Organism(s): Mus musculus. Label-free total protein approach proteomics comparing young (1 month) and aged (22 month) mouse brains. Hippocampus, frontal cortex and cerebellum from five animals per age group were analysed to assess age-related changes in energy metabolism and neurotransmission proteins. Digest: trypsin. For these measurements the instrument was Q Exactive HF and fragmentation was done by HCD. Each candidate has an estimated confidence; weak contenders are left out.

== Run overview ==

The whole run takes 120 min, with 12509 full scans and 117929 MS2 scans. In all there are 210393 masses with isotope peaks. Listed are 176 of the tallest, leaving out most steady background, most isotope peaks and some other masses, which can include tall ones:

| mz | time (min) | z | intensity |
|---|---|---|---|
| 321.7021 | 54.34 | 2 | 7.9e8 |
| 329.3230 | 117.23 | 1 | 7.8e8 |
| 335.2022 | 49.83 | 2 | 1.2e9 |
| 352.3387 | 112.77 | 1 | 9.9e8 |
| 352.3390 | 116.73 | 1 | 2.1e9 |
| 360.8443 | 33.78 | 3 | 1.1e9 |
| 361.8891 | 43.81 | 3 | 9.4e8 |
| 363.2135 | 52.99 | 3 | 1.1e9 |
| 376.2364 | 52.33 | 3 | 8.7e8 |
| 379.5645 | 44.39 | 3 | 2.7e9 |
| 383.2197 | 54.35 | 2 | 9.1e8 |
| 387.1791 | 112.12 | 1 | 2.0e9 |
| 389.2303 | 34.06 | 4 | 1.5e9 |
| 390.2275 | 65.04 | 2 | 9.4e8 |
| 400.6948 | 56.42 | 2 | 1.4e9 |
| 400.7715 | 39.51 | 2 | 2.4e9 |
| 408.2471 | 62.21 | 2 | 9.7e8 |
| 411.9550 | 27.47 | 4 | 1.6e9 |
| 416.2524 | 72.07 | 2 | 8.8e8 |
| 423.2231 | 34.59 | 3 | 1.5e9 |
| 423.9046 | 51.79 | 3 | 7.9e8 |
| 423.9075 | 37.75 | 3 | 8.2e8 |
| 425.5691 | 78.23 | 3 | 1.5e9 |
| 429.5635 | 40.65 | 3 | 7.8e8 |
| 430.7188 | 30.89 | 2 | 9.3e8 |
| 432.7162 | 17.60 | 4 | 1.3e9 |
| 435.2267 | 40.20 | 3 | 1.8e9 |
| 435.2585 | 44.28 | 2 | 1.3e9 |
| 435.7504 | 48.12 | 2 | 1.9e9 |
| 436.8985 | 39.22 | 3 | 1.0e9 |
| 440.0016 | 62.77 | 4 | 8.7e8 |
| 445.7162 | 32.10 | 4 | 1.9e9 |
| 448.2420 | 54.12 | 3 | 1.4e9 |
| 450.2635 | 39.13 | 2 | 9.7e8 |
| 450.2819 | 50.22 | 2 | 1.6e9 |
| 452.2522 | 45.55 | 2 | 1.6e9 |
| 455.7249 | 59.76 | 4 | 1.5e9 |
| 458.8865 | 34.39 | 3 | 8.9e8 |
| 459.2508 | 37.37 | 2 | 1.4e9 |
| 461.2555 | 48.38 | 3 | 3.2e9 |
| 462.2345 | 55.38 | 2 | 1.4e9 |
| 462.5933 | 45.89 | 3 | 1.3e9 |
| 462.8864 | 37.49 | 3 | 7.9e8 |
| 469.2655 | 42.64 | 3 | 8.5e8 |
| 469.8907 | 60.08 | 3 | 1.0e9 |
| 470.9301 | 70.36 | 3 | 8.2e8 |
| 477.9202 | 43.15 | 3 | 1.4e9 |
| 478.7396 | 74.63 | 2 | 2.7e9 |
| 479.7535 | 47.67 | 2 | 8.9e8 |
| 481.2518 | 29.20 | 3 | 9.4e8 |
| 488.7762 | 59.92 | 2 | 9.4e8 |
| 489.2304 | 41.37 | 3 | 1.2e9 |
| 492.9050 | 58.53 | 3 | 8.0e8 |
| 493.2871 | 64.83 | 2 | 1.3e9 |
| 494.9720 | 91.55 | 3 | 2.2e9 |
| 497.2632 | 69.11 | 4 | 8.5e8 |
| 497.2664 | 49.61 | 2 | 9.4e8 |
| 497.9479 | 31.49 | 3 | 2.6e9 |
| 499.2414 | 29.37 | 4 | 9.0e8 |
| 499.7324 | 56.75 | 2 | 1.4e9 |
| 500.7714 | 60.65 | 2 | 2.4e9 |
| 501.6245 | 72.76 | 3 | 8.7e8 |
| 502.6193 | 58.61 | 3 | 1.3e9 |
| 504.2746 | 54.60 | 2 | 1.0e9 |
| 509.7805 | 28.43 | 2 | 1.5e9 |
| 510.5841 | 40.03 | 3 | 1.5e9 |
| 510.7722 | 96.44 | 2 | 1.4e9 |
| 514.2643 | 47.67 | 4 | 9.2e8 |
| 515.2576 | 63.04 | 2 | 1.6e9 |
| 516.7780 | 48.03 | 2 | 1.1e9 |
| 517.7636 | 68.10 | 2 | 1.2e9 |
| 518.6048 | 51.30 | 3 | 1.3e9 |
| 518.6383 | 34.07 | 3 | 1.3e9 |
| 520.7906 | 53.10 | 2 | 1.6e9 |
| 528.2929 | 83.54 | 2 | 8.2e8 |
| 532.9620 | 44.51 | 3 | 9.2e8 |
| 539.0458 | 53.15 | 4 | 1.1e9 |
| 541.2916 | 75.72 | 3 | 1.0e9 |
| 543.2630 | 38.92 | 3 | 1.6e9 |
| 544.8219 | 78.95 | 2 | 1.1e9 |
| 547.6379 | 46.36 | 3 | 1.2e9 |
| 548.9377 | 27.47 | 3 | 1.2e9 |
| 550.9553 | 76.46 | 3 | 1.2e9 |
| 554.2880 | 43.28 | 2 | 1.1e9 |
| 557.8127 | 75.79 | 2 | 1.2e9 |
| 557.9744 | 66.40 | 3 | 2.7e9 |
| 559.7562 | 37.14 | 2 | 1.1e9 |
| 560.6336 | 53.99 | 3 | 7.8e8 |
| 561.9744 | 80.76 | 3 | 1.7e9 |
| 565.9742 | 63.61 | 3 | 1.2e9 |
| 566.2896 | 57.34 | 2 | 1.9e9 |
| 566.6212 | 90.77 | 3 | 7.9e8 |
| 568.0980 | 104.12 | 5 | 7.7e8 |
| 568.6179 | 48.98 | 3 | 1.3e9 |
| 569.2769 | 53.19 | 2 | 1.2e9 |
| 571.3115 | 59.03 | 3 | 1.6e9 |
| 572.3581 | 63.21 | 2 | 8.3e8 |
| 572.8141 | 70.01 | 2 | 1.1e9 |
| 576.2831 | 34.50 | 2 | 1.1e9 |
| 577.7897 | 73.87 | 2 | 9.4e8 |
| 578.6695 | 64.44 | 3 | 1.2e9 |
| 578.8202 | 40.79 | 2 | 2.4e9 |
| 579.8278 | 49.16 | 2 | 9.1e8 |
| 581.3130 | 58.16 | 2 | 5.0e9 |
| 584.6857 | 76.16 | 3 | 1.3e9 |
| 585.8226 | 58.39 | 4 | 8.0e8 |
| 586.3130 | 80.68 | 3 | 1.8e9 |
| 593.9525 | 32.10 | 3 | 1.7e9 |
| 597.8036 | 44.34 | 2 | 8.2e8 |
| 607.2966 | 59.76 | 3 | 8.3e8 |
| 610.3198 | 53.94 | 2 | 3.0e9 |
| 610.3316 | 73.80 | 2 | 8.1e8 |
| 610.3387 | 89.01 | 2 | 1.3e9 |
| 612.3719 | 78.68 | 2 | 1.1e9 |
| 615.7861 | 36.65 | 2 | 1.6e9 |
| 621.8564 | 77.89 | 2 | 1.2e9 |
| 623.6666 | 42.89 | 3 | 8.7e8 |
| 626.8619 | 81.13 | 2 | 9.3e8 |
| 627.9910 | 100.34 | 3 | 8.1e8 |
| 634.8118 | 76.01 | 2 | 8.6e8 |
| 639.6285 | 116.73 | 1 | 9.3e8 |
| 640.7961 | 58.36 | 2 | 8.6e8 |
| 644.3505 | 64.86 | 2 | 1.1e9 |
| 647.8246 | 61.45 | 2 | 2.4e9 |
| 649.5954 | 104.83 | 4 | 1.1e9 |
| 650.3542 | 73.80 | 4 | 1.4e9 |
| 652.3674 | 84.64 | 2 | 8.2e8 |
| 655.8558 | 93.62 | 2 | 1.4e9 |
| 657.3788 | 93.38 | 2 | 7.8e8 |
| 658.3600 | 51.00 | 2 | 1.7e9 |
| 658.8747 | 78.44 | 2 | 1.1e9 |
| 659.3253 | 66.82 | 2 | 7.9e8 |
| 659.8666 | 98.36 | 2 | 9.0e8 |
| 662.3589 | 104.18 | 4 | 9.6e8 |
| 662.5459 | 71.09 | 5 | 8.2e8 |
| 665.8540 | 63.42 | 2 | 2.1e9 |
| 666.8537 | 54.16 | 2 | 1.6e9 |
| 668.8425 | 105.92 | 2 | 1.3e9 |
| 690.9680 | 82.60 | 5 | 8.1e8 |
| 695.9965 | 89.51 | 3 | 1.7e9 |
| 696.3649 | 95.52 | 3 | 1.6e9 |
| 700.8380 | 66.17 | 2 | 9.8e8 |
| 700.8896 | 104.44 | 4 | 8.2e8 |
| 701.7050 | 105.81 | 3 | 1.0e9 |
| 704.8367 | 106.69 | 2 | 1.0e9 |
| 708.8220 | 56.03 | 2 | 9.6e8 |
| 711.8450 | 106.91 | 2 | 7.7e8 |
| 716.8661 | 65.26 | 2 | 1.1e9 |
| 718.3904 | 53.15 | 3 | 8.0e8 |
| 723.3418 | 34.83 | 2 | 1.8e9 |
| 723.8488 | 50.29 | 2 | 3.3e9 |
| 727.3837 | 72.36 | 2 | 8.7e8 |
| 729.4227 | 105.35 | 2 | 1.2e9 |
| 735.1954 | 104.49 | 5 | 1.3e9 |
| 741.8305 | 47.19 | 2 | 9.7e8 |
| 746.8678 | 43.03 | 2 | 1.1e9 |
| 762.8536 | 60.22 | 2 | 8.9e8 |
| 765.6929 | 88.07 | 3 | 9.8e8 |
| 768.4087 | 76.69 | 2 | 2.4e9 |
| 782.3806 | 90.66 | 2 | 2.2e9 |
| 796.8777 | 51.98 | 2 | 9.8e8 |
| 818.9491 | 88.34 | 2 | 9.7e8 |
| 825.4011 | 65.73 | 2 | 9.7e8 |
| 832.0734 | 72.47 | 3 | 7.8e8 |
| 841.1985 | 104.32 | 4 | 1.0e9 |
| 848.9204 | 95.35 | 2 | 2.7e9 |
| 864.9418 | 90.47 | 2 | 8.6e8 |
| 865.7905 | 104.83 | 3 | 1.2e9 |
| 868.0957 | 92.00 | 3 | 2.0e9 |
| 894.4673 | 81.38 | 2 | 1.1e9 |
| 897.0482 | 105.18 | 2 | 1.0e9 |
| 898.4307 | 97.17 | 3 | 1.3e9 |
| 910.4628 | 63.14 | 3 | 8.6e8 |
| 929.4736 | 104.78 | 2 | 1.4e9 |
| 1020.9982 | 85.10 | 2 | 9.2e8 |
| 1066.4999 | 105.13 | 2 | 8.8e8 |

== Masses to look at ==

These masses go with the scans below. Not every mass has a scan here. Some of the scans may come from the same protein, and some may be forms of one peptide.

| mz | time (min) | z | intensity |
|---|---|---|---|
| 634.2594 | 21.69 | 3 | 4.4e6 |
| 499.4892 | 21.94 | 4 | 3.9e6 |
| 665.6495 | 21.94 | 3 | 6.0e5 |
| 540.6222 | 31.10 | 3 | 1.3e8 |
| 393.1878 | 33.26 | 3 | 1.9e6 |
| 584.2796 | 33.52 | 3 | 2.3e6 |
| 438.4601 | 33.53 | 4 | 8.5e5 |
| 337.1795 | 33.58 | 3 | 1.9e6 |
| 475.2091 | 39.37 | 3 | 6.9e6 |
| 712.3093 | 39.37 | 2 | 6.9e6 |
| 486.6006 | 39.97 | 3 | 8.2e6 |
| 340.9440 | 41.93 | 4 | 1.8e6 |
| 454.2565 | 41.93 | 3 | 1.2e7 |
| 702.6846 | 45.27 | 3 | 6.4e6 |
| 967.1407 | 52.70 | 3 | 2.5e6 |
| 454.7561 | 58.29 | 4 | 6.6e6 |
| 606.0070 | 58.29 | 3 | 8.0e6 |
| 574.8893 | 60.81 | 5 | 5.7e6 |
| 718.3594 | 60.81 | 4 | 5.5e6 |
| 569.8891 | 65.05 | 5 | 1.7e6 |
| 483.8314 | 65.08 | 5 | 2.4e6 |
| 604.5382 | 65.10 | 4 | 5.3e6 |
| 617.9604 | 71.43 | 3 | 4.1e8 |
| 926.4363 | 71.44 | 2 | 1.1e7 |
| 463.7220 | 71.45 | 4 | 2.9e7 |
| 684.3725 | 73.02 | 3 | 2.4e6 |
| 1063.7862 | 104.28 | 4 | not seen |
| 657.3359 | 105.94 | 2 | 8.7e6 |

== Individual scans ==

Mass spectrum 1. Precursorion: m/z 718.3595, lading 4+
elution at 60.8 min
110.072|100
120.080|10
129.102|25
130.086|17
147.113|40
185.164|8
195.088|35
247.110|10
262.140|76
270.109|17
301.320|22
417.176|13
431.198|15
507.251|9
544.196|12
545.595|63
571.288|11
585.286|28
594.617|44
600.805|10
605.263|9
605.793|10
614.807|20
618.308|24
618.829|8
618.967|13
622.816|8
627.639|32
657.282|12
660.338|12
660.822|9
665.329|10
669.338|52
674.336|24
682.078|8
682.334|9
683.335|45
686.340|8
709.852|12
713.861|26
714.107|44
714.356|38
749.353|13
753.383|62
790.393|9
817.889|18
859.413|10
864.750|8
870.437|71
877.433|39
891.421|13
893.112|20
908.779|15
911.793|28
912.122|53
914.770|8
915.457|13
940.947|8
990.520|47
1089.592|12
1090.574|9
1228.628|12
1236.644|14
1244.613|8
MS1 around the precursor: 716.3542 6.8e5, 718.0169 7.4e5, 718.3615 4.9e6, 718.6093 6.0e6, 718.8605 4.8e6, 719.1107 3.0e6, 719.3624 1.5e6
Suggested sequence: HGSFLVRESQSHPGDFVLSVRTGDDK
Probability: 99%
Fragment ions: imm H (110.072) | y2+ (262.140) | b24+++ (870.437) | b15+++ (545.595) | y14++ (753.383) | y25+++ isotope (912.122) | y9+ (990.520) | b12++ (683.335) | b16+++ (594.617) | precursor-NH3++++ (714.107) | y1+ (147.113) | y8+ (877.433) | precursor-NH3++++ isotope (714.356) | b2+ (195.088) | b17+++ (627.639) | y25+++ (911.793) | precursor-H2O++++ (713.861) | y1-H2O+ (129.102) | b12-H2O++ (674.336) | b11++ (614.807) | b15++ (817.889) | y1-NH3+ (130.086) | int(PGD) (270.109) | b25+++ (908.779) | y11+ (1236.644) | b16++ (891.421) | int(PGDF) (417.176) | y10+ (1089.592) | b10++ (571.288) | y8-H2O+ (859.413) | imm F (120.080) | b18+++ (665.329) | b11-H2O++ (605.793) | y7+ (790.393) | b14+++ (507.251) | b17++ (940.947) | y11++ (618.829)

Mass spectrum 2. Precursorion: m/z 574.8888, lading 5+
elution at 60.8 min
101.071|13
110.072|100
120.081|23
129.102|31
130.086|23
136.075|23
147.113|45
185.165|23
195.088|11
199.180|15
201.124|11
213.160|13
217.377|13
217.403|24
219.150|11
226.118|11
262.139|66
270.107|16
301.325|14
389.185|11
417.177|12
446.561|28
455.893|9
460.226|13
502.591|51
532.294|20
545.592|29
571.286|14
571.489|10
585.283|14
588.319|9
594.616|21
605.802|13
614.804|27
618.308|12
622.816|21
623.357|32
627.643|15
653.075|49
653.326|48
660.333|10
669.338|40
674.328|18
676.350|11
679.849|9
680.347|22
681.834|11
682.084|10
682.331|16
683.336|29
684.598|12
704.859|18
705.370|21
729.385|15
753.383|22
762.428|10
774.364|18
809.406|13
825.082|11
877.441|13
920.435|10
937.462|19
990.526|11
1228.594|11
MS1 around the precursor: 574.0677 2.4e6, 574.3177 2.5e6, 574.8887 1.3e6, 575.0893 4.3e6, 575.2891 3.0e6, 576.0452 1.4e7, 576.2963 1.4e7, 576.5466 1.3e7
Same neutral mass as scan 1, in a different charge state and at about the same time. The peaks in common include scan 1's b15+++, b16+++, b17+++, y1+, y2+, y8+, y9+ and y14++.
Suggested sequence: HGSFLVRESQSHPGDFVLSVRTGDDK
Probability: 90%
Fragment ions: imm H (110.072) | y2+ (262.139) | y14+++ (502.591) | y1+ (147.113) | y1-H2O+ (129.102) | b15+++ (545.592) | b12++ (683.336) | b11++ (614.804) | y1-NH3+ (130.086) | int(LV-CO) (185.165) | imm F (120.081) | y14++ (753.383) | b16+++ (594.616) | y13++ (704.859) | b12-H2O++ (674.328) | int(PGD) (270.107) | b17+++ (627.643) | b10++ (571.286) | imm Q (101.071) | y8+ (877.441) | int(LV) (213.160) | b11-H2O++ (605.802) | int(PGDF) (417.177) | b11+ (1228.594) | int(LS) (201.124) | b2+ (195.088) | y12++ (676.350) | y9+ (990.526) | y17-H2O++ (920.435) | precursor-NH3^5 (571.489) | b12+++ (455.893)

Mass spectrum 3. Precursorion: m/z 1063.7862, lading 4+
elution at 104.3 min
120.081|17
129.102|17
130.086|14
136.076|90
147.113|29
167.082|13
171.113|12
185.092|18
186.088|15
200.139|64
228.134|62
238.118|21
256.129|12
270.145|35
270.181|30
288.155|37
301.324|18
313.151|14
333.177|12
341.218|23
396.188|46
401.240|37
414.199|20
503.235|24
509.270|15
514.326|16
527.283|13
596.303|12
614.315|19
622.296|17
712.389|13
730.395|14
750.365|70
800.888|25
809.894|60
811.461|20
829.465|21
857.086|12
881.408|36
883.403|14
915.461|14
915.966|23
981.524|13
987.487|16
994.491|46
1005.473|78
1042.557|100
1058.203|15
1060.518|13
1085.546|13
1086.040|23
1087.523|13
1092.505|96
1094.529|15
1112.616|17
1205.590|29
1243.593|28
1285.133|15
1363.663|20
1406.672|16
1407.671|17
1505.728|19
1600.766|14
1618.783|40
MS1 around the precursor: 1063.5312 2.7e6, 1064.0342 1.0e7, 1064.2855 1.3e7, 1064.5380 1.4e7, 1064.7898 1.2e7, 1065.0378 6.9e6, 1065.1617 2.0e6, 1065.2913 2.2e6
Suggested sequence: NILPFDHTRVVLHDGDPNEPVSDYINANIIMPEFETK as its M+2 isotope
Probability: 45%
Also possible: NILPFDHTRVVLHDGDPNEPVSDYIN[+0.9840]ANIIMPEFETK as its M+1 isotope (prob. 20%); NILPFDHTRVVLHDGDPNEPVSDYINAN[+0.9840]IIMPEFETK as its M+1 isotope (prob. 20%); NILPFDHTRVVLHDGDPN[+0.9840]EPVSDYINANIIMPEFETK as its M+1 isotope (prob. 5%)
Fragment ions under the best match: imm Y (136.076) | y6+ (750.365) | a2+ (200.139) | b2+ (228.134) | y8+ (994.491) | y7+ (881.408) | y1+ (147.113) | b19++ isotope (1086.040) | b16++ isotope (915.966) | b3+ (341.218) | y1-H2O+ (129.102) | imm F (120.081) | y1-NH3+ (130.086) | b16++ (915.461) | b19++ (1085.546)

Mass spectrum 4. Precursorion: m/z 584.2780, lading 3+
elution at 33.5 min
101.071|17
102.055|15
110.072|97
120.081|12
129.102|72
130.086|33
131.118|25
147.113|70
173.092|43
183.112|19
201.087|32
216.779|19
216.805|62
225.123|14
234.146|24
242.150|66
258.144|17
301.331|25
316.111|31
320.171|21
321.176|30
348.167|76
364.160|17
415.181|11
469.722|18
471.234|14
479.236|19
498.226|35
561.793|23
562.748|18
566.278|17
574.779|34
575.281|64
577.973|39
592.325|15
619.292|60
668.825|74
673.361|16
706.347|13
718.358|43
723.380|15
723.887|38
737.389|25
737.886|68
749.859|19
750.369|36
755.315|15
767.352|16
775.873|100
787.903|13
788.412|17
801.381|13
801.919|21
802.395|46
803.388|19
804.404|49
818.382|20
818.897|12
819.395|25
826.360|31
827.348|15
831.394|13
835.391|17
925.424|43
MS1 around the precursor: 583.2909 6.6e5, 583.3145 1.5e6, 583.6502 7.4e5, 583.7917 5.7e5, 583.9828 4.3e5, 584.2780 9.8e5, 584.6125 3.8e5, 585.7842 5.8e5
Suggested sequence: AEDVVLEHRSYCSSR
Probability: 90%
Fragment ions: y13++ (775.873) | imm H (110.072) | y11++ (668.825) | y10++ (619.292) | y12++ (718.358) | a2+ (173.092) | y8++ (498.226) | b2+ (201.087) | b3+ (316.111) | y9++ (562.748) | y13-NH3++ (767.352) | imm E (102.055) | y14-H2O++ (831.394) | b4+ (415.181)

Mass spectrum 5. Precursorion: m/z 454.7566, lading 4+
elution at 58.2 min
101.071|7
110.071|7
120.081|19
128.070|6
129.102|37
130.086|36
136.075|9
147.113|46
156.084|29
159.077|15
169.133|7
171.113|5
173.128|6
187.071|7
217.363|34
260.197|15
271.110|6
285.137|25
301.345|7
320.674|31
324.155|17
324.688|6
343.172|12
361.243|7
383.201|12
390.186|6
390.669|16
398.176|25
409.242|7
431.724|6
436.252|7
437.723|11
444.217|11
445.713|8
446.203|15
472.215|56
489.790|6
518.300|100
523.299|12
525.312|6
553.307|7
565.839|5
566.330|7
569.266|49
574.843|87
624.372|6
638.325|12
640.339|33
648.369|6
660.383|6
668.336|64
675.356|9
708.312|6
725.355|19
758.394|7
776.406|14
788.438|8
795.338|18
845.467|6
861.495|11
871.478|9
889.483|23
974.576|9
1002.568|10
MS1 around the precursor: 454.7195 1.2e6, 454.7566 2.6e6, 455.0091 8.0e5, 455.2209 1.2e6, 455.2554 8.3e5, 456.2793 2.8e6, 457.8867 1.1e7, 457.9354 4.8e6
Suggested sequence: DAREPVIGARYVQTLK
Probability: 99%
Fragment ions: y9++ (518.300) | y10++ (574.843) | b6+ (668.336) | b4+ (472.215) | b5+ (569.266) | y1+ (147.113) | y1-H2O+ (129.102) | y1-NH3+ (130.086) | a6+ (640.339) | b5++ (285.137) | a2+ (159.077) | y2+ (260.197) | b3+ (343.172) | int(REP) (383.201) | a4+ (444.217) | imm Y (136.075) | imm Q (101.071) | y3+ (361.243) | b2+ (187.071) | y10-NH3++ (566.330) | y8++ (489.790) | y11++ (624.372) | int(IG) (171.113) | y10-H2O++ (565.839)

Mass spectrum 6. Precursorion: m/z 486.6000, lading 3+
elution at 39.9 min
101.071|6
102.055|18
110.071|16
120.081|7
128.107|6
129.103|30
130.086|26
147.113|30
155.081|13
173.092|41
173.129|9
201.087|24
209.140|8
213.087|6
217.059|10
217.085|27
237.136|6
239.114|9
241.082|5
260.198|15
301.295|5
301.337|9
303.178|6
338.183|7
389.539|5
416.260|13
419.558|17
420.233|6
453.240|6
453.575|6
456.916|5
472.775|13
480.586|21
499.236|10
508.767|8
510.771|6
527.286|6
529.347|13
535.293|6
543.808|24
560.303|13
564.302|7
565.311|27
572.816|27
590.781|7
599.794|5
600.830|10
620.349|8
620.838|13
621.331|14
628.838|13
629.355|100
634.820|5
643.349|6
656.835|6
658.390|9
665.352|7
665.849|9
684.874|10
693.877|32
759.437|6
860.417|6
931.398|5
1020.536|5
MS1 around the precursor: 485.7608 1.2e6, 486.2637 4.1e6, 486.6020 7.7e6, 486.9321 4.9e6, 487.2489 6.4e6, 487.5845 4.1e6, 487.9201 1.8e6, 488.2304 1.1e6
Suggested sequence: VTHVMIRCQELK as its M+1 isotope
Probability: 80%
Also possible: AEKGDRIYHQLK (prob. 15%)
Fragment ions under the best match: y1-H2O+ (129.103) | y1+ (147.113) | y1-NH3+ (130.086) | precursor-NH3+++ (480.586) | imm E (102.055) | y10+++ (419.558) | imm H (110.071) | y2+ (260.198) | y9++ (560.303) | y10++ (628.838) | a2+ (173.129) | b10-NH3++ (590.781) | b3+ (338.183) | y11+++ isotope (453.575) | y8++ (510.771) | y11+++ (453.240) | imm Q (101.071) | y8+ (1020.536)

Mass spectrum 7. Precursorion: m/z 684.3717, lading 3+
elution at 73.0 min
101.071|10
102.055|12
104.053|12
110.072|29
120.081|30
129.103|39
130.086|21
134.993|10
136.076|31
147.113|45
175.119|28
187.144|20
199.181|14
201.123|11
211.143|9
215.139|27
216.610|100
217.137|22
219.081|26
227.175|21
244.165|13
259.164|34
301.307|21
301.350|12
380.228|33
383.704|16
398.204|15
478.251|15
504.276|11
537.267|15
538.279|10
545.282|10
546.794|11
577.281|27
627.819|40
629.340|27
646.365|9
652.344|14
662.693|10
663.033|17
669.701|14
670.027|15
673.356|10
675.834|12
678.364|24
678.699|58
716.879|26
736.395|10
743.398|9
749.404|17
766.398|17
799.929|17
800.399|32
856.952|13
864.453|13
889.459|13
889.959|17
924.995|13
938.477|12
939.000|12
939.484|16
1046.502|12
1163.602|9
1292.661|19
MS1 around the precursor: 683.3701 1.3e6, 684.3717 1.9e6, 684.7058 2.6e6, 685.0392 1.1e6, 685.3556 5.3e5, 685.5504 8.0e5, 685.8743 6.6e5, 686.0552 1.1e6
Suggested sequence: [-17.0265]-QPLNTTRINAAEIESRVR
Probability: 99%
Fragment ions: precursor-NH3+++ (678.699) | y4++ (259.164) | y6++ (380.228) | y1+ (175.119) | y11++ (629.340) | precursor-H2O+++ (678.364) | b12+ (1292.661) | y13-NH3++ (749.404) | y14-NH3++ (799.929) | b16++ isotope (889.959) | b5+ (537.267) | b16++ (889.459) | y15-NH3++ (856.952) | b17++ (939.000) | imm E (102.055) | b10++ (546.794) | imm Q (101.071) | b10-NH3++ (538.279) | y5+ (646.365) | b11+ (1163.602)

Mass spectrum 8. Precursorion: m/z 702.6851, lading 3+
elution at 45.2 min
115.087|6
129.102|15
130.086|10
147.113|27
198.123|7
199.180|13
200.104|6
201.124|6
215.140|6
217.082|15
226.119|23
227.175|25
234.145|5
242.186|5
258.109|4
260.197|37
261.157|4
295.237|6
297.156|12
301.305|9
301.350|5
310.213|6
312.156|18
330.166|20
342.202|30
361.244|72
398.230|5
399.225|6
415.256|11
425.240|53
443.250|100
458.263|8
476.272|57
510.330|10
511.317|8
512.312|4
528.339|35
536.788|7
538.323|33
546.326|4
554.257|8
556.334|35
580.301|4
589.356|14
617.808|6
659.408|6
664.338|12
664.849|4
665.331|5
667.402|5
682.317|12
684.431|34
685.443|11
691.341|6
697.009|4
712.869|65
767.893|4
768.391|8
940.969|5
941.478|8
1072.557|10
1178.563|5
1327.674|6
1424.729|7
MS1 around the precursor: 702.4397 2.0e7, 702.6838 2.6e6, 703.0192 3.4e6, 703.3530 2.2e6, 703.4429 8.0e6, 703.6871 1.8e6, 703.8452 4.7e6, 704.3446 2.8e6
Suggested sequence: PQAQEQPPASPEALRGCGAAK
Probability: 90%
Fragment ions: y15++ (712.869) | y1+ (147.113) | b2+ (226.119) | y1-H2O+ (129.102) | b6+ (682.317) | y14++ (664.338) | b3+ (297.156) | y11+ (1072.557) | y1-NH3+ (130.086) | y16-NH3++ (768.391) | b5+ (554.257) | y19++ isotope (941.478) | y15+ (1424.729) | a2+ (198.123) | y2-NH3+ (201.124) | int(GAA) (200.104) | y14+ (1327.674) | y19++ (940.969) | precursor-NH3+++ (697.009) | y16-H2O++ (767.893) | y12++ (580.301)

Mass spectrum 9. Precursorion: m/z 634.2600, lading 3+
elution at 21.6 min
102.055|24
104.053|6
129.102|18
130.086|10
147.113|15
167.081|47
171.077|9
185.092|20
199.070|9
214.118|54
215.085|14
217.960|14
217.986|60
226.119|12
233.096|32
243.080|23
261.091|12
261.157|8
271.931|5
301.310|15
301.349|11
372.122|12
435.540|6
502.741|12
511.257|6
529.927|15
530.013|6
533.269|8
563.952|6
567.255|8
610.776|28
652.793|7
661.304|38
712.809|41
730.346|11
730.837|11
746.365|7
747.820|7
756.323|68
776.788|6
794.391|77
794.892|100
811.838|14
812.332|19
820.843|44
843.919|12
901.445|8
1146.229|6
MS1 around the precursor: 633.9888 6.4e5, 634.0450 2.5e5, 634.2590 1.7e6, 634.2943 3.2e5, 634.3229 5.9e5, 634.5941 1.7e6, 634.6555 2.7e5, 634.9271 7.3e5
Suggested sequence: EMESCTSEAERDGSGANK
Probability: 99%
Fragment ions: y15++ (756.323) | y16++ (820.843) | y14++ (712.809) | y13++ (661.304) | a2+ (233.096) | y12++ (610.776) | a1+ (102.055) | b2-H2O+ (243.080) | y16-NH3++ (812.332) | y1-H2O+ (129.102) | y1+ (147.113) | y16-H2O++ (811.838) | b2+ (261.091) | y10++ (502.741) | b3-H2O+ (372.122) | y1-NH3+ (130.086) | y2+ (261.157) | y6+ (533.269) | y11++ (567.255) | y13-NH3++ (652.793) | y15-NH3++ (747.820) | b15-NH3++ (776.788) | imm M (104.053)

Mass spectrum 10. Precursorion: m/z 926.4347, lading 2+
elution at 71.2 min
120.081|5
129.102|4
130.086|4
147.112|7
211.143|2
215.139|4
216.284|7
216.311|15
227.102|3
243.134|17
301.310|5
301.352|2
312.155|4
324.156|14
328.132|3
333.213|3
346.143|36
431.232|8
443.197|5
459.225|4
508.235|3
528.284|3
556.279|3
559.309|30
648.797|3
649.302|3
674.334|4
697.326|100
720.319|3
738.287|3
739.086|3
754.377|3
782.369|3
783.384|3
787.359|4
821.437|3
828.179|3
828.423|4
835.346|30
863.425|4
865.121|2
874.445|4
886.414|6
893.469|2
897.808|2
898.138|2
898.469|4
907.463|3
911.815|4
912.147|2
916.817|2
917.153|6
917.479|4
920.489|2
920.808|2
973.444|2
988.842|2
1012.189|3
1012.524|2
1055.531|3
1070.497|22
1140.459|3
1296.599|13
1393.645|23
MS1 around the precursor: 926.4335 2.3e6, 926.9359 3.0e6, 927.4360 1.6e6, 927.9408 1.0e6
Suggested sequence: LECLPPEPSPDDPESVK
Probability: 99%
Fragment ions: y13++ (697.326) | b3+ (346.143) | y5+ (559.309) | y13+ (1393.645) | y10+ (1070.497) | b2+ (243.134) | int(PPE) (324.156) | y12+ (1296.599) | a4+ (431.232) | y1+ (147.112) | y8+ (886.414) | int(ECLP) (443.197) | a2+ (215.139) | y6+ (674.334) | b4+ (459.225) | y1-H2O+ (129.102) | y1-NH3+ (130.086) | a5+ (528.284) | int(PE) (227.102) | b5+ (556.279) | y12++ isotope (649.302) | y12++ (648.797) | b3-H2O+ (328.132) | b7+ (782.369) | a7+ (754.377) | int(PPEPS) (508.235) | y3+ (333.213) | int(LP) (211.143) | y9+ (973.444)

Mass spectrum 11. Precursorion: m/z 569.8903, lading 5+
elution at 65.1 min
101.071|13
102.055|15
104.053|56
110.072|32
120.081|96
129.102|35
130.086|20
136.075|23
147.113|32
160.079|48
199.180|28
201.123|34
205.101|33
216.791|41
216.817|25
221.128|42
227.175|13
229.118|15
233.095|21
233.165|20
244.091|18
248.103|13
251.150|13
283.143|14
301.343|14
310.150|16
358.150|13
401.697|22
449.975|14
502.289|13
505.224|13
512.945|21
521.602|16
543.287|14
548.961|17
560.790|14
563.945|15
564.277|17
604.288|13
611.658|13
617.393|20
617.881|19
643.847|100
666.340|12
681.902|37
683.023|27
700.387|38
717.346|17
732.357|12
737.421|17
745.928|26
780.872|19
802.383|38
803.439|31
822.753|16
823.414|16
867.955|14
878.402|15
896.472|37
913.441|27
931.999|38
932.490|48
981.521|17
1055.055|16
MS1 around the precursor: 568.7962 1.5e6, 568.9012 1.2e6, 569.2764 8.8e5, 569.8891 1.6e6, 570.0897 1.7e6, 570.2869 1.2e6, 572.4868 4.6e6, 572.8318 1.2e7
Suggested sequence: MTFYGHFVAGEDQESIRPLIRHNK
Probability: 90%
Fragment ions: imm F (120.081) | imm M (104.053) | y16++ (931.999) | y15++ (896.472) | y11++ (681.902) | y1-H2O+ (129.102) | a2+ (205.101) | y1+ (147.113) | imm H (110.072) | y13++ (803.439) | y12++ (745.928) | imm Y (136.075) | b2+ (233.095) | y1-NH3+ (130.086) | y12-NH3++ (737.421) | y17++ (981.521) | y21+++ (822.753) | y18++ (1055.055) | imm E (102.055) | y14++ (867.955) | int(YGH) (358.150) | imm Q (101.071)

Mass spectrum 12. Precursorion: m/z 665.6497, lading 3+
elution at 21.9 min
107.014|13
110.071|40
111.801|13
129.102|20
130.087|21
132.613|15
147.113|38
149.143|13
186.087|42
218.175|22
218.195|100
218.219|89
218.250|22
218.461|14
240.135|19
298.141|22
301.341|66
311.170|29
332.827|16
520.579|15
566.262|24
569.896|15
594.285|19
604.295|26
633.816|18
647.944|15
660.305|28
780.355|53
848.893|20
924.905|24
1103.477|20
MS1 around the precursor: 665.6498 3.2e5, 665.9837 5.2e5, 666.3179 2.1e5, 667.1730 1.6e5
Suggested sequence: GQLHHNTGEETRLEMDK
Probability: 90%
Fragment ions: y13++ (780.355) | b2+ (186.087) | imm H (110.071) | y1+ (147.113) | y10++ (604.295) | y14+++ (566.262) | b16++ (924.905) | y1-NH3+ (130.087) | y14++ (848.893) | y1-H2O+ (129.102) | b10+ (1103.477)

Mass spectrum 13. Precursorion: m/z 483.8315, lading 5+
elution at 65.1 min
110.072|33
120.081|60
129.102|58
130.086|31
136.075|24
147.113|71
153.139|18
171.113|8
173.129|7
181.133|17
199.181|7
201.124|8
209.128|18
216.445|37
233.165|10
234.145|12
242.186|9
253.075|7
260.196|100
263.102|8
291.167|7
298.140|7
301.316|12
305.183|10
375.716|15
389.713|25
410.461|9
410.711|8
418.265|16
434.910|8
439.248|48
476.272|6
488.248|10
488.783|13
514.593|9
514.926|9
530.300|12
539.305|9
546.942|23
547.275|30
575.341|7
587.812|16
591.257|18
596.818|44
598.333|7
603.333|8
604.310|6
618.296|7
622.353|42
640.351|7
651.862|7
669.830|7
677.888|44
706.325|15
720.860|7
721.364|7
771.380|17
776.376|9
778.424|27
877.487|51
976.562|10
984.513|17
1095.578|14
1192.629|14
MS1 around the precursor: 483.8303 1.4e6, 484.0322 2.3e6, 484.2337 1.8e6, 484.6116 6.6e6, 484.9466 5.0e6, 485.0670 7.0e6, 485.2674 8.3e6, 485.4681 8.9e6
Suggested sequence: YPLNCADPTSERWFHGHLSGK
Probability: 90%
Fragment ions: y1+ (147.113) | imm F (120.081) | y1-H2O+ (129.102) | imm H (110.072) | y1-NH3+ (130.086) | y14+++ isotope (547.275) | imm Y (136.075) | y14+++ (546.942) | b5+ (591.257) | y13++ (771.380) | b4+ (488.248) | y13+++ isotope (514.926) | y13+++ (514.593) | y12++ isotope (721.364) | y3+ (291.167) | y6+ (598.333) | y12++ (720.860) | y10-NH3++ (604.310)

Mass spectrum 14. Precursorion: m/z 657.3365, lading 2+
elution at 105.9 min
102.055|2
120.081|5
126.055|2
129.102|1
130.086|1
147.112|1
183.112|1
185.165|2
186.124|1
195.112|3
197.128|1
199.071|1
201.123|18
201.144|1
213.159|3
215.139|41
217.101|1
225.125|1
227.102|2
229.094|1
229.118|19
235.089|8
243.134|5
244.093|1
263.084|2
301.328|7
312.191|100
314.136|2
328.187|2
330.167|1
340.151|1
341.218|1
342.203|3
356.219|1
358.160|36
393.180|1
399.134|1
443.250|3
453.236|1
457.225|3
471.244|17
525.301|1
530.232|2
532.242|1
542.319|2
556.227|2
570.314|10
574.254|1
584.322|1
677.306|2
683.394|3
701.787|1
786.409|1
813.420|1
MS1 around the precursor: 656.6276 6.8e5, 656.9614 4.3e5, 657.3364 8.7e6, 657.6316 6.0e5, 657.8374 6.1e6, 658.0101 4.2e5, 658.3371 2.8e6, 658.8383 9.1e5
Suggested sequence: DLEIVLCSEPPV
Probability: 99%
Fragment ions: y3+ (312.191) | y2+ (215.139) | b3+ (358.160) | b2+ (229.118) | a2+ (201.123) | b4+ (471.244) | b5+ (570.314) | int(LE) (243.134) | int(EIV) (342.203) | int(PP) (195.112) | int(IV) (213.159) | a4+ (443.250) | b6+ (683.394) | imm E (102.055) | int(EP) (227.102) | a5+ (542.319) | int(SEP) (314.136) | int(IV-CO) (185.165) | b3-H2O+ (340.151) | y2-H2O+ (197.128) | a3+ (330.167) | int(LEI) (356.219) | b4-H2O+ (453.236) | int(LC) (217.101) | int(LE-H2O) (225.125) | b7+ (786.409)

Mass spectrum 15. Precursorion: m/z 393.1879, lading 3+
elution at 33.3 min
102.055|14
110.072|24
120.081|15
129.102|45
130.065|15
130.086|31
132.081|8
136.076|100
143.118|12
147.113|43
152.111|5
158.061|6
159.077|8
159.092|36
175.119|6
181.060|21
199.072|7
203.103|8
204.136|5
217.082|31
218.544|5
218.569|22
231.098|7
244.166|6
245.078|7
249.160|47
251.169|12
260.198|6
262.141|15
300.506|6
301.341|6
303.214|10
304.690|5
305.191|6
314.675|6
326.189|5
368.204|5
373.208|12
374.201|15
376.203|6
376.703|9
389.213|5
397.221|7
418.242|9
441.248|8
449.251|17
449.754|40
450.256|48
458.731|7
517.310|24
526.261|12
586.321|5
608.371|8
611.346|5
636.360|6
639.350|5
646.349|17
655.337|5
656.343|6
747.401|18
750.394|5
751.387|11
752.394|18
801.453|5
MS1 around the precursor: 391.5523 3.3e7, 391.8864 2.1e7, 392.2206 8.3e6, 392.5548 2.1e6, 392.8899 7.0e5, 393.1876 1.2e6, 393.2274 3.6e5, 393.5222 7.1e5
Suggested sequence: DEWTEVDRK
Probability: 99%
Fragment ions: y1-H2O+ (129.102) | y1+ (147.113) | imm W (159.092) | a2+ (217.082) | y1-NH3+ (130.086) | y4+ (517.310) | y6+ (747.401) | y5+ (646.349) | y6++ (374.201) | imm E (102.055) | y2+ (303.214) | y3+ (418.242) | y7-NH3++ (458.731) | b2+ (245.078) | y5-H2O++ (314.675) | y2++ (152.111)

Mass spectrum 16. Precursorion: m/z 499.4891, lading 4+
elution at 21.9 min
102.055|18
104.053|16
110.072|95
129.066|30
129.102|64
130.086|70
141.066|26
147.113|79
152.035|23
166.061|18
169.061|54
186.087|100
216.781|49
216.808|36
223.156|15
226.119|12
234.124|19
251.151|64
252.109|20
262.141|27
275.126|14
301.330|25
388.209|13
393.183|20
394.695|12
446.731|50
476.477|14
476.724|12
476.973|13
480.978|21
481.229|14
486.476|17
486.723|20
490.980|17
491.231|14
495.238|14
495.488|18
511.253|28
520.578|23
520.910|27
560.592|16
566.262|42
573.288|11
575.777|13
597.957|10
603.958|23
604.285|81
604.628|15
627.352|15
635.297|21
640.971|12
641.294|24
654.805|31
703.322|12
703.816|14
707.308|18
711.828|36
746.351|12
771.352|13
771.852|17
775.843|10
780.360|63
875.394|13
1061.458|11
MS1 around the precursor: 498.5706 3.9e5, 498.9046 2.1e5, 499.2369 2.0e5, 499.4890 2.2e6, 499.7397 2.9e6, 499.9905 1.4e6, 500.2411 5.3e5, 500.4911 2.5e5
Same neutral mass as scan 12, in a different charge state and at about the same time. The peaks in common include that scan's b2+, y1+, y10++, y13++ and y14+++.
Suggested sequence: GQLHHNTGEETRLEMDK
Probability: 99%
Fragment ions: b2+ (186.087) | imm H (110.072) | y10++ (604.285) | y1+ (147.113) | y1-NH3+ (130.086) | y1-H2O+ (129.102) | int(LH) (251.151) | y13++ (780.360) | b2-NH3+ (169.061) | y7++ (446.731) | y14+++ (566.262) | y12++ (711.828) | y11++ (654.805) | y8++ (511.253) | y2+ (262.141) | y13+++ isotope (520.910) | y13+++ (520.578) | y15+++ (603.958) | y5+ (635.297) | int(HN) (252.109) | y3+ (393.183) | imm E (102.055) | precursor-NH3++++ isotope (495.488) | y13-NH3++ (771.852) | imm M (104.053) | int(LH-CO) (223.156) | precursor-NH3++++ (495.238) | int(HH) (275.126) | int(LHH) (388.209) | b7-NH3+ (771.352) | y9++ (575.777) | y12-NH3++ (703.322) | b7++ (394.695) | b5+ (573.288)

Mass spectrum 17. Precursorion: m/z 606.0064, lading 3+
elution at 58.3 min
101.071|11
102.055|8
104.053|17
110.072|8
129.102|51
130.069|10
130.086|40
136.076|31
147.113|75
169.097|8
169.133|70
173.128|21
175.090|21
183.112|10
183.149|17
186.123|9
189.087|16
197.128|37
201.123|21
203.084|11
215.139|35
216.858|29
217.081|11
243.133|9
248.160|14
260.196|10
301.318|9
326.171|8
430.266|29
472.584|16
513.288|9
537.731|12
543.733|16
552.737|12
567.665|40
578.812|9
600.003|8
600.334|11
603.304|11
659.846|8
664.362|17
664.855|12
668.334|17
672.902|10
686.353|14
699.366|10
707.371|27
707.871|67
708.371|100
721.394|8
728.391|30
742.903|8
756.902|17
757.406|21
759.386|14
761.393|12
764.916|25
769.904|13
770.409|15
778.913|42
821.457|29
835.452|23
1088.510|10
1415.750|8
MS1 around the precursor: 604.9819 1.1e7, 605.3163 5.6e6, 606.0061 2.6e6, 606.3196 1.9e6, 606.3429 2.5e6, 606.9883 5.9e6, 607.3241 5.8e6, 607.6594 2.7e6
Same neutral mass as scan 5, at another charge and at about the same time. Recurring here: that scan's b6+, y1+ and y2+.
Suggested sequence: DAREPVIGARYVQTLK
Probability: 90%
Fragment ions: y1+ (147.113) | y1-H2O+ (129.102) | b14++ (778.913) | y15+++ (567.665) | y1-NH3+ (130.086) | imm Y (136.076) | b13++ (728.391) | b15++ (835.452) | b6+ (668.334) | b12++ (664.362) | b14-H2O++ isotope (770.409) | b14-H2O++ (769.904) | imm Q (101.071) | precursor-NH3+++ (600.334) | y2+ (260.196) | y12++ (672.902) | imm E (102.055) | int(EPV) (326.171) | precursor-H2O+++ (600.003)

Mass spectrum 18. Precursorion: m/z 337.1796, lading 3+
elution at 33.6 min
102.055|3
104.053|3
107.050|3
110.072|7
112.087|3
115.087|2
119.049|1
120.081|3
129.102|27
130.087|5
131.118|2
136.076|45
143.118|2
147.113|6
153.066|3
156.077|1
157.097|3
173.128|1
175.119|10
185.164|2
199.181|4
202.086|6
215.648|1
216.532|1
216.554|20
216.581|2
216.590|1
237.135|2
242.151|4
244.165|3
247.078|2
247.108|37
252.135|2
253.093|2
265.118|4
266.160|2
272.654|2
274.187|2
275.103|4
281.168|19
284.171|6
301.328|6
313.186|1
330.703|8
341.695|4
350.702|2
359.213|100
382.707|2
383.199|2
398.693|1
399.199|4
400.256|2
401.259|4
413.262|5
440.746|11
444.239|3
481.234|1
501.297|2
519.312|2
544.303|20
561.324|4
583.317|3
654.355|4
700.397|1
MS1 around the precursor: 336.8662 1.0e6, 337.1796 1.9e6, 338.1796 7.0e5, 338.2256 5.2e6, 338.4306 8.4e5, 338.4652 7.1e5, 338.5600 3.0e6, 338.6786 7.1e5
Suggested sequence: EYGVMRVR
Probability: 99%
Fragment ions: y6++ (359.213) | imm Y (136.076) | int(GV-CO) (129.102) | y4-NH3+ (544.303) | y4++ (281.168) | y7++ (440.746) | y1+ (175.119) | y5++ (330.703) | y3-NH3+ (413.262) | y4+ (561.324) | a2+ (265.118) | b2-H2O+ (275.103) | int(GV) (157.097) | int(GVMR) (444.239) | imm M (104.053) | a1+ (102.055) | imm R-NH3 (112.087) | y2+ (274.187) | y6-NH3++ (350.702) | y4-NH3++ (272.654) | y3++ (215.648) | y6-NH3+ (700.397)

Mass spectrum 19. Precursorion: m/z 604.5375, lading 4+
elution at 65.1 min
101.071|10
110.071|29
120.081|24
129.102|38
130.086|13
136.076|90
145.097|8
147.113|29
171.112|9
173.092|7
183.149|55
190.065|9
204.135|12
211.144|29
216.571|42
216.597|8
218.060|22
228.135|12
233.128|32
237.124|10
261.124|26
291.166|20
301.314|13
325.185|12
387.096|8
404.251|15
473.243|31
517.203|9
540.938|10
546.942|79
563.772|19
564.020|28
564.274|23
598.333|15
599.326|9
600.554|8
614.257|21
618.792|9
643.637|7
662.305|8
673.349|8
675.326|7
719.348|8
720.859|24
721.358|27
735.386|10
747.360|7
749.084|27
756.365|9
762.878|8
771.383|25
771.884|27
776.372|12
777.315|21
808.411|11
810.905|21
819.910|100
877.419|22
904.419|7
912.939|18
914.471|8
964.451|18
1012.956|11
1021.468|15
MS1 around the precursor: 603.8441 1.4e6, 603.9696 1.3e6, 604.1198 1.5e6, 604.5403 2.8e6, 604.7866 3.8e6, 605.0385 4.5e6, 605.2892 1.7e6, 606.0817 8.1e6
The same neutral mass as scan 13, at another charge and at about the same time. Recurring here: that scan's y1+, y3+, y6+, y12++, y13++ and y14+++.
Suggested sequence: YPLNCADPTSERWFHGHLSGK
Probability: 99%
Fragment ions: y14++ (819.910) | imm Y (136.076) | y14+++ (546.942) | int(PL-CO) (183.149) | y1-H2O+ (129.102) | a2+ (233.128) | imm H (110.071) | y1+ (147.113) | int(PL) (211.144) | y20++++ isotope (564.020) | y12++ isotope (721.358) | y13++ isotope (771.884) | b2+ (261.124) | y13++ (771.383) | imm F (120.081) | y12++ (720.859) | y20++++ 2nd isotope (564.274) | y15++ (877.419) | int(NC) (218.060) | int(PLNCAD) (614.257) | b7+ (777.315) | y14-H2O++ (810.905) | y3+ (291.166) | y20++++ (563.772) | y17++ (964.451) | y16++ (912.939) | y6+ (598.333) | y4+ (404.251) | y18++ (1021.468) | y1-NH3+ (130.086) | int(LN) (228.135) | y2+ (204.135) | int(PLN) (325.185) | y18-NH3++ (1012.956) | y7+ (735.386) | int(NC-CO) (190.065) | b6+ (662.305) | y13-NH3++ (762.878) | y16-NH3++ (904.419)

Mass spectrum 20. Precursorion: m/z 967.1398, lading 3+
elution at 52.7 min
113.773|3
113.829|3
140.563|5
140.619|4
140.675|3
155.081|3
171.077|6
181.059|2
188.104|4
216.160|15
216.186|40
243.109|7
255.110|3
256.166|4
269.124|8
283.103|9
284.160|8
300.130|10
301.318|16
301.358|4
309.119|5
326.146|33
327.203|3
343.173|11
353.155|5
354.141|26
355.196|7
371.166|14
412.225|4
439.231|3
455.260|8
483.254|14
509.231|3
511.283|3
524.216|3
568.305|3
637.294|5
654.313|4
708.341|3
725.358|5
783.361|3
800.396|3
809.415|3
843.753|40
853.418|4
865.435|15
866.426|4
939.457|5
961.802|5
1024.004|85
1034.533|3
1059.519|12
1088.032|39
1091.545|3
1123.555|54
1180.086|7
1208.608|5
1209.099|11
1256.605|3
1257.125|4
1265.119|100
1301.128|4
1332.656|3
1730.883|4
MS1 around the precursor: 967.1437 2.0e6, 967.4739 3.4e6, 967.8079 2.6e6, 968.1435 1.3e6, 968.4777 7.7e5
Suggested sequence: GANGAP[+15.9949]GIAGAP[+15.9949]GFP[+15.9949]GARGPSGPQGPSGPP[+15.9949]GPK
Probability: 65%
Also possible: something unlisted (prob. 35%)
Fragment ions: y28++ (1265.119) | y22++ (1024.004) | y25++ (1123.555) | y24++ (1088.032) | b5-NH3+ (354.141) | y19++ (865.435) | b5+ (371.166) | int(P[+15.9949]GIAGA) (483.254) | y23++ (1059.519) | a5+ (343.173) | b4+ (300.130) | b4-NH3+ (283.103) | y3-NH3+ (284.160) | b3+ (243.109) | int(AP[+15.9949]GI) (355.196) | y26++ (1180.086) | int(P[+15.9949]G) (171.077) | b5-H2O+ (353.155) | b9+ (725.358) | y27++ (1208.608) | b8-NH3+ (637.294) | b8+ (654.313) | b11+ (853.418) | y28-NH3++ (1256.605) | y12+ (1091.545) | b9-NH3+ (708.341) | int(GP) (155.081) | y9+ (809.415) | y5+ (511.283) | y18-NH3++ (800.396) | b7-NH3+ (524.216) | y11+ (1034.533) | y15+ (1332.656) | y6+ (568.305)

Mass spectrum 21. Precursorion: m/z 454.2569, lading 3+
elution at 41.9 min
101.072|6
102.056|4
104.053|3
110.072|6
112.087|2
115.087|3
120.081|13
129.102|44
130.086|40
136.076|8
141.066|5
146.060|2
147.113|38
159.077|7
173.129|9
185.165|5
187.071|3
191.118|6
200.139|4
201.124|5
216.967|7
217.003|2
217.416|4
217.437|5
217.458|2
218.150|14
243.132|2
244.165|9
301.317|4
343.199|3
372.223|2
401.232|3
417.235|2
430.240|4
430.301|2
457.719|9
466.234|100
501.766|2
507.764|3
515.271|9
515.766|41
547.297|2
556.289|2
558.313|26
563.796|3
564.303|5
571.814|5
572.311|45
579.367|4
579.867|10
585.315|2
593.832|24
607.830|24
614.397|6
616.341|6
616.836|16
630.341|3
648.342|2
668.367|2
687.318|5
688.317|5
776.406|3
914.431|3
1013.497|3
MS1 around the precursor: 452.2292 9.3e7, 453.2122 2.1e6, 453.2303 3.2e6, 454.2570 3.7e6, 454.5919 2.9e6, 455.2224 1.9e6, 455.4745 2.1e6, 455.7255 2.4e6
Suggested sequence: RMLQRMDVLAK
Probability: 99%
Fragment ions: b7++ (466.234) | b9++ (572.311) | y1-H2O+ (129.102) | b8++ (515.766) | y1-NH3+ (130.086) | y1+ (147.113) | y10-H2O++ (593.832) | b10++ (607.830) | y2+ (218.150) | b7-NH3++ (457.719) | imm Q (101.072) | b3++ (201.124) | y2-H2O+ (200.139) | b7-NH3+ (914.431) | b9-NH3++ (563.796) | b5++ (343.199) | b8-NH3+ (1013.497) | b3+ (401.232) | imm M (104.053) | imm R-NH3 (112.087) | y4+ (430.301) | b5-NH3+ (668.367)

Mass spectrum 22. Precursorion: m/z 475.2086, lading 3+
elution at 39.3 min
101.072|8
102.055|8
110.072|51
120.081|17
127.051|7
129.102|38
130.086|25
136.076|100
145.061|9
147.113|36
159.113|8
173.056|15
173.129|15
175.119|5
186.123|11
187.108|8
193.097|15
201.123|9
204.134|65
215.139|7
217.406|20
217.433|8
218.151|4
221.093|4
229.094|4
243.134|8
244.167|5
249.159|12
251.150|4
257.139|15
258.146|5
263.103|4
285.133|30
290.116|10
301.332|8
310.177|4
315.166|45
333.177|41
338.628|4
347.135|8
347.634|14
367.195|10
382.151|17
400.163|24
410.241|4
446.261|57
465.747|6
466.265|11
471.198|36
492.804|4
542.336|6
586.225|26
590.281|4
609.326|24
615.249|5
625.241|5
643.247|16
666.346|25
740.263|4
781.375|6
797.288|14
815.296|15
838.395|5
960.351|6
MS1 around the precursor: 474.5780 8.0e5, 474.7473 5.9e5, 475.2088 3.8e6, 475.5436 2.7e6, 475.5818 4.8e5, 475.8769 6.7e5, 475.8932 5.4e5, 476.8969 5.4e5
Suggested sequence: HFDADGN[+0.9840]GYIEGK
Probability: 99%
Fragment ions: imm Y (136.076) | y2+ (204.134) | y4+ (446.261) | imm H (110.072) | y3-H2O+ (315.166) | y3+ (333.177) | y1-H2O+ (129.102) | b4+ (471.198) | y1+ (147.113) | b2+ (285.133) | b5+ (586.225) | y6+ (666.346) | y1-NH3+ (130.086) | b3+ (400.163) | y5+ (609.326) | imm F (120.081) | b3-H2O+ (382.151) | b6+ (643.247) | b8+ (815.296) | int(GY-CO) (193.097) | a2+ (257.139) | int(DG) (173.056) | b8-H2O+ (797.288) | y2-H2O+ (186.123) | int(DG-CO) (145.061) | imm E (102.055) | int(IE) (243.134) | y2-NH3+ (187.108) | int(IE-CO) (215.139) | y7+ (781.375) | b9-H2O+ (960.351) | b6-H2O+ (625.241) | y8+ (838.395) | a6+ (615.249) | b7-H2O+ (740.263) | int(GY) (221.093) | int(FD) (263.103)

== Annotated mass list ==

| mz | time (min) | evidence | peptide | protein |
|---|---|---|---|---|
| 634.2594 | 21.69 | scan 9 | EMESCTSEAERDGSGANK | Prodh |
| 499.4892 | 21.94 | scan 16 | GQLHHNTGEETRLEMDK | Alpl |
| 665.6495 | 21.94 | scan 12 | GQLHHNTGEETRLEMDK | Alpl |
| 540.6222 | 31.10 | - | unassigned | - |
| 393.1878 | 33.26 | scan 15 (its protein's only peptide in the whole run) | DEWTEVDRK | Oscp1 (rests on one peptide) |
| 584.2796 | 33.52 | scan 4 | AEDVVLEHRSYCSSR | Chid1 |
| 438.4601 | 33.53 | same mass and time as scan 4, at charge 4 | AEDVVLEHRSYCSSR | Chid1 |
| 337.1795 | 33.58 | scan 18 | EYGVMRVR | Ptpn11 |
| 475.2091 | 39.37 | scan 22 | HFDADGN[+0.9840]GYIEGK | Calb2 |
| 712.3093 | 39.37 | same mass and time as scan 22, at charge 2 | HFDADGN[+0.9840]GYIEGK | Calb2 |
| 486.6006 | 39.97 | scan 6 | VTHVMIRCQELK as its M+1 isotope (uncertain) | Ptpn11, if the peptide is right |
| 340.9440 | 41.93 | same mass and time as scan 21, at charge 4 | RMLQRMDVLAK | Prodh |
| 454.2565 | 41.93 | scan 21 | RMLQRMDVLAK | Prodh |
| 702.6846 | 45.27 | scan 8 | PQAQEQPPASPEALRGCGAAK | Prodh |
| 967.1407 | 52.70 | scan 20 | GANGAP[+15.9949]GIAGAP[+15.9949]GFP[+15.9949]GARGPSGPQGPSGPP[+15.9949]GPK (uncertain) | Col1a1, if the peptide is right |
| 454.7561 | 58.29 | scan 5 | DAREPVIGARYVQTLK | Chid1 |
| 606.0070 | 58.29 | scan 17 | DAREPVIGARYVQTLK | Chid1 |
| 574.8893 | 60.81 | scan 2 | HGSFLVRESQSHPGDFVLSVRTGDDK | Ptpn11 |
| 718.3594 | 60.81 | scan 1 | HGSFLVRESQSHPGDFVLSVRTGDDK | Ptpn11 |
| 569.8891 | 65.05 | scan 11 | MTFYGHFVAGEDQESIRPLIRHNK | Prodh |
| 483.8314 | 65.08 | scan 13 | YPLNCADPTSERWFHGHLSGK | Ptpn11 |
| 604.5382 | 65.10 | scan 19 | YPLNCADPTSERWFHGHLSGK | Ptpn11 |
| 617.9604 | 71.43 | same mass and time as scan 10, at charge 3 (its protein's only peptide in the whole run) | LECLPPEPSPDDPESVK | Faf2 (rests on one peptide) |
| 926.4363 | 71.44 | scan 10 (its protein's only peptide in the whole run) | LECLPPEPSPDDPESVK | Faf2 (rests on one peptide) |
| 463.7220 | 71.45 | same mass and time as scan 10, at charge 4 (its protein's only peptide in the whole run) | LECLPPEPSPDDPESVK | Faf2 (rests on one peptide) |
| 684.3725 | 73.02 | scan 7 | [-17.0265]-QPLNTTRINAAEIESRVR | Ptpn11 |
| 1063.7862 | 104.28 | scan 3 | NILPFDHTRVVLHDGDPNEPVSDYINANIIMPEFETK as its M+2 isotope (uncertain) | Ptpn11 |
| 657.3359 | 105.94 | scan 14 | DLEIVLCSEPPV | Calb2 |

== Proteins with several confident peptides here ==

- Scans 1, 2, 3, 7, 13, 18 and 19: 5 peptides of Tyrosine-protein phosphatase non-receptor type 11 (Ptpn11, P35235). These scans cover residues 100-120, 132-157, 214-231, 281-317 and 379-386 of its 593 residues. Scan 6 may belong here too.
- Scans 4, 5 and 17: 2 peptides of Chitinase domain-containing protein 1 (Chid1, Q922Q9). These scans cover residues 57-71 and 311-326 of its 393 residues.
- Scans 8, 9, 11 and 21: 4 peptides of Proline dehydrogenase 1, mitochondrial (Prodh, Q9WU79). These scans cover residues 23-43, 110-133, 158-175 and 357-367 of its 599 residues.
- Scans 14 and 22: 2 peptides of Calretinin (Calb2, Q08331). These scans cover residues 27-39 and 260-271 of its 271 residues.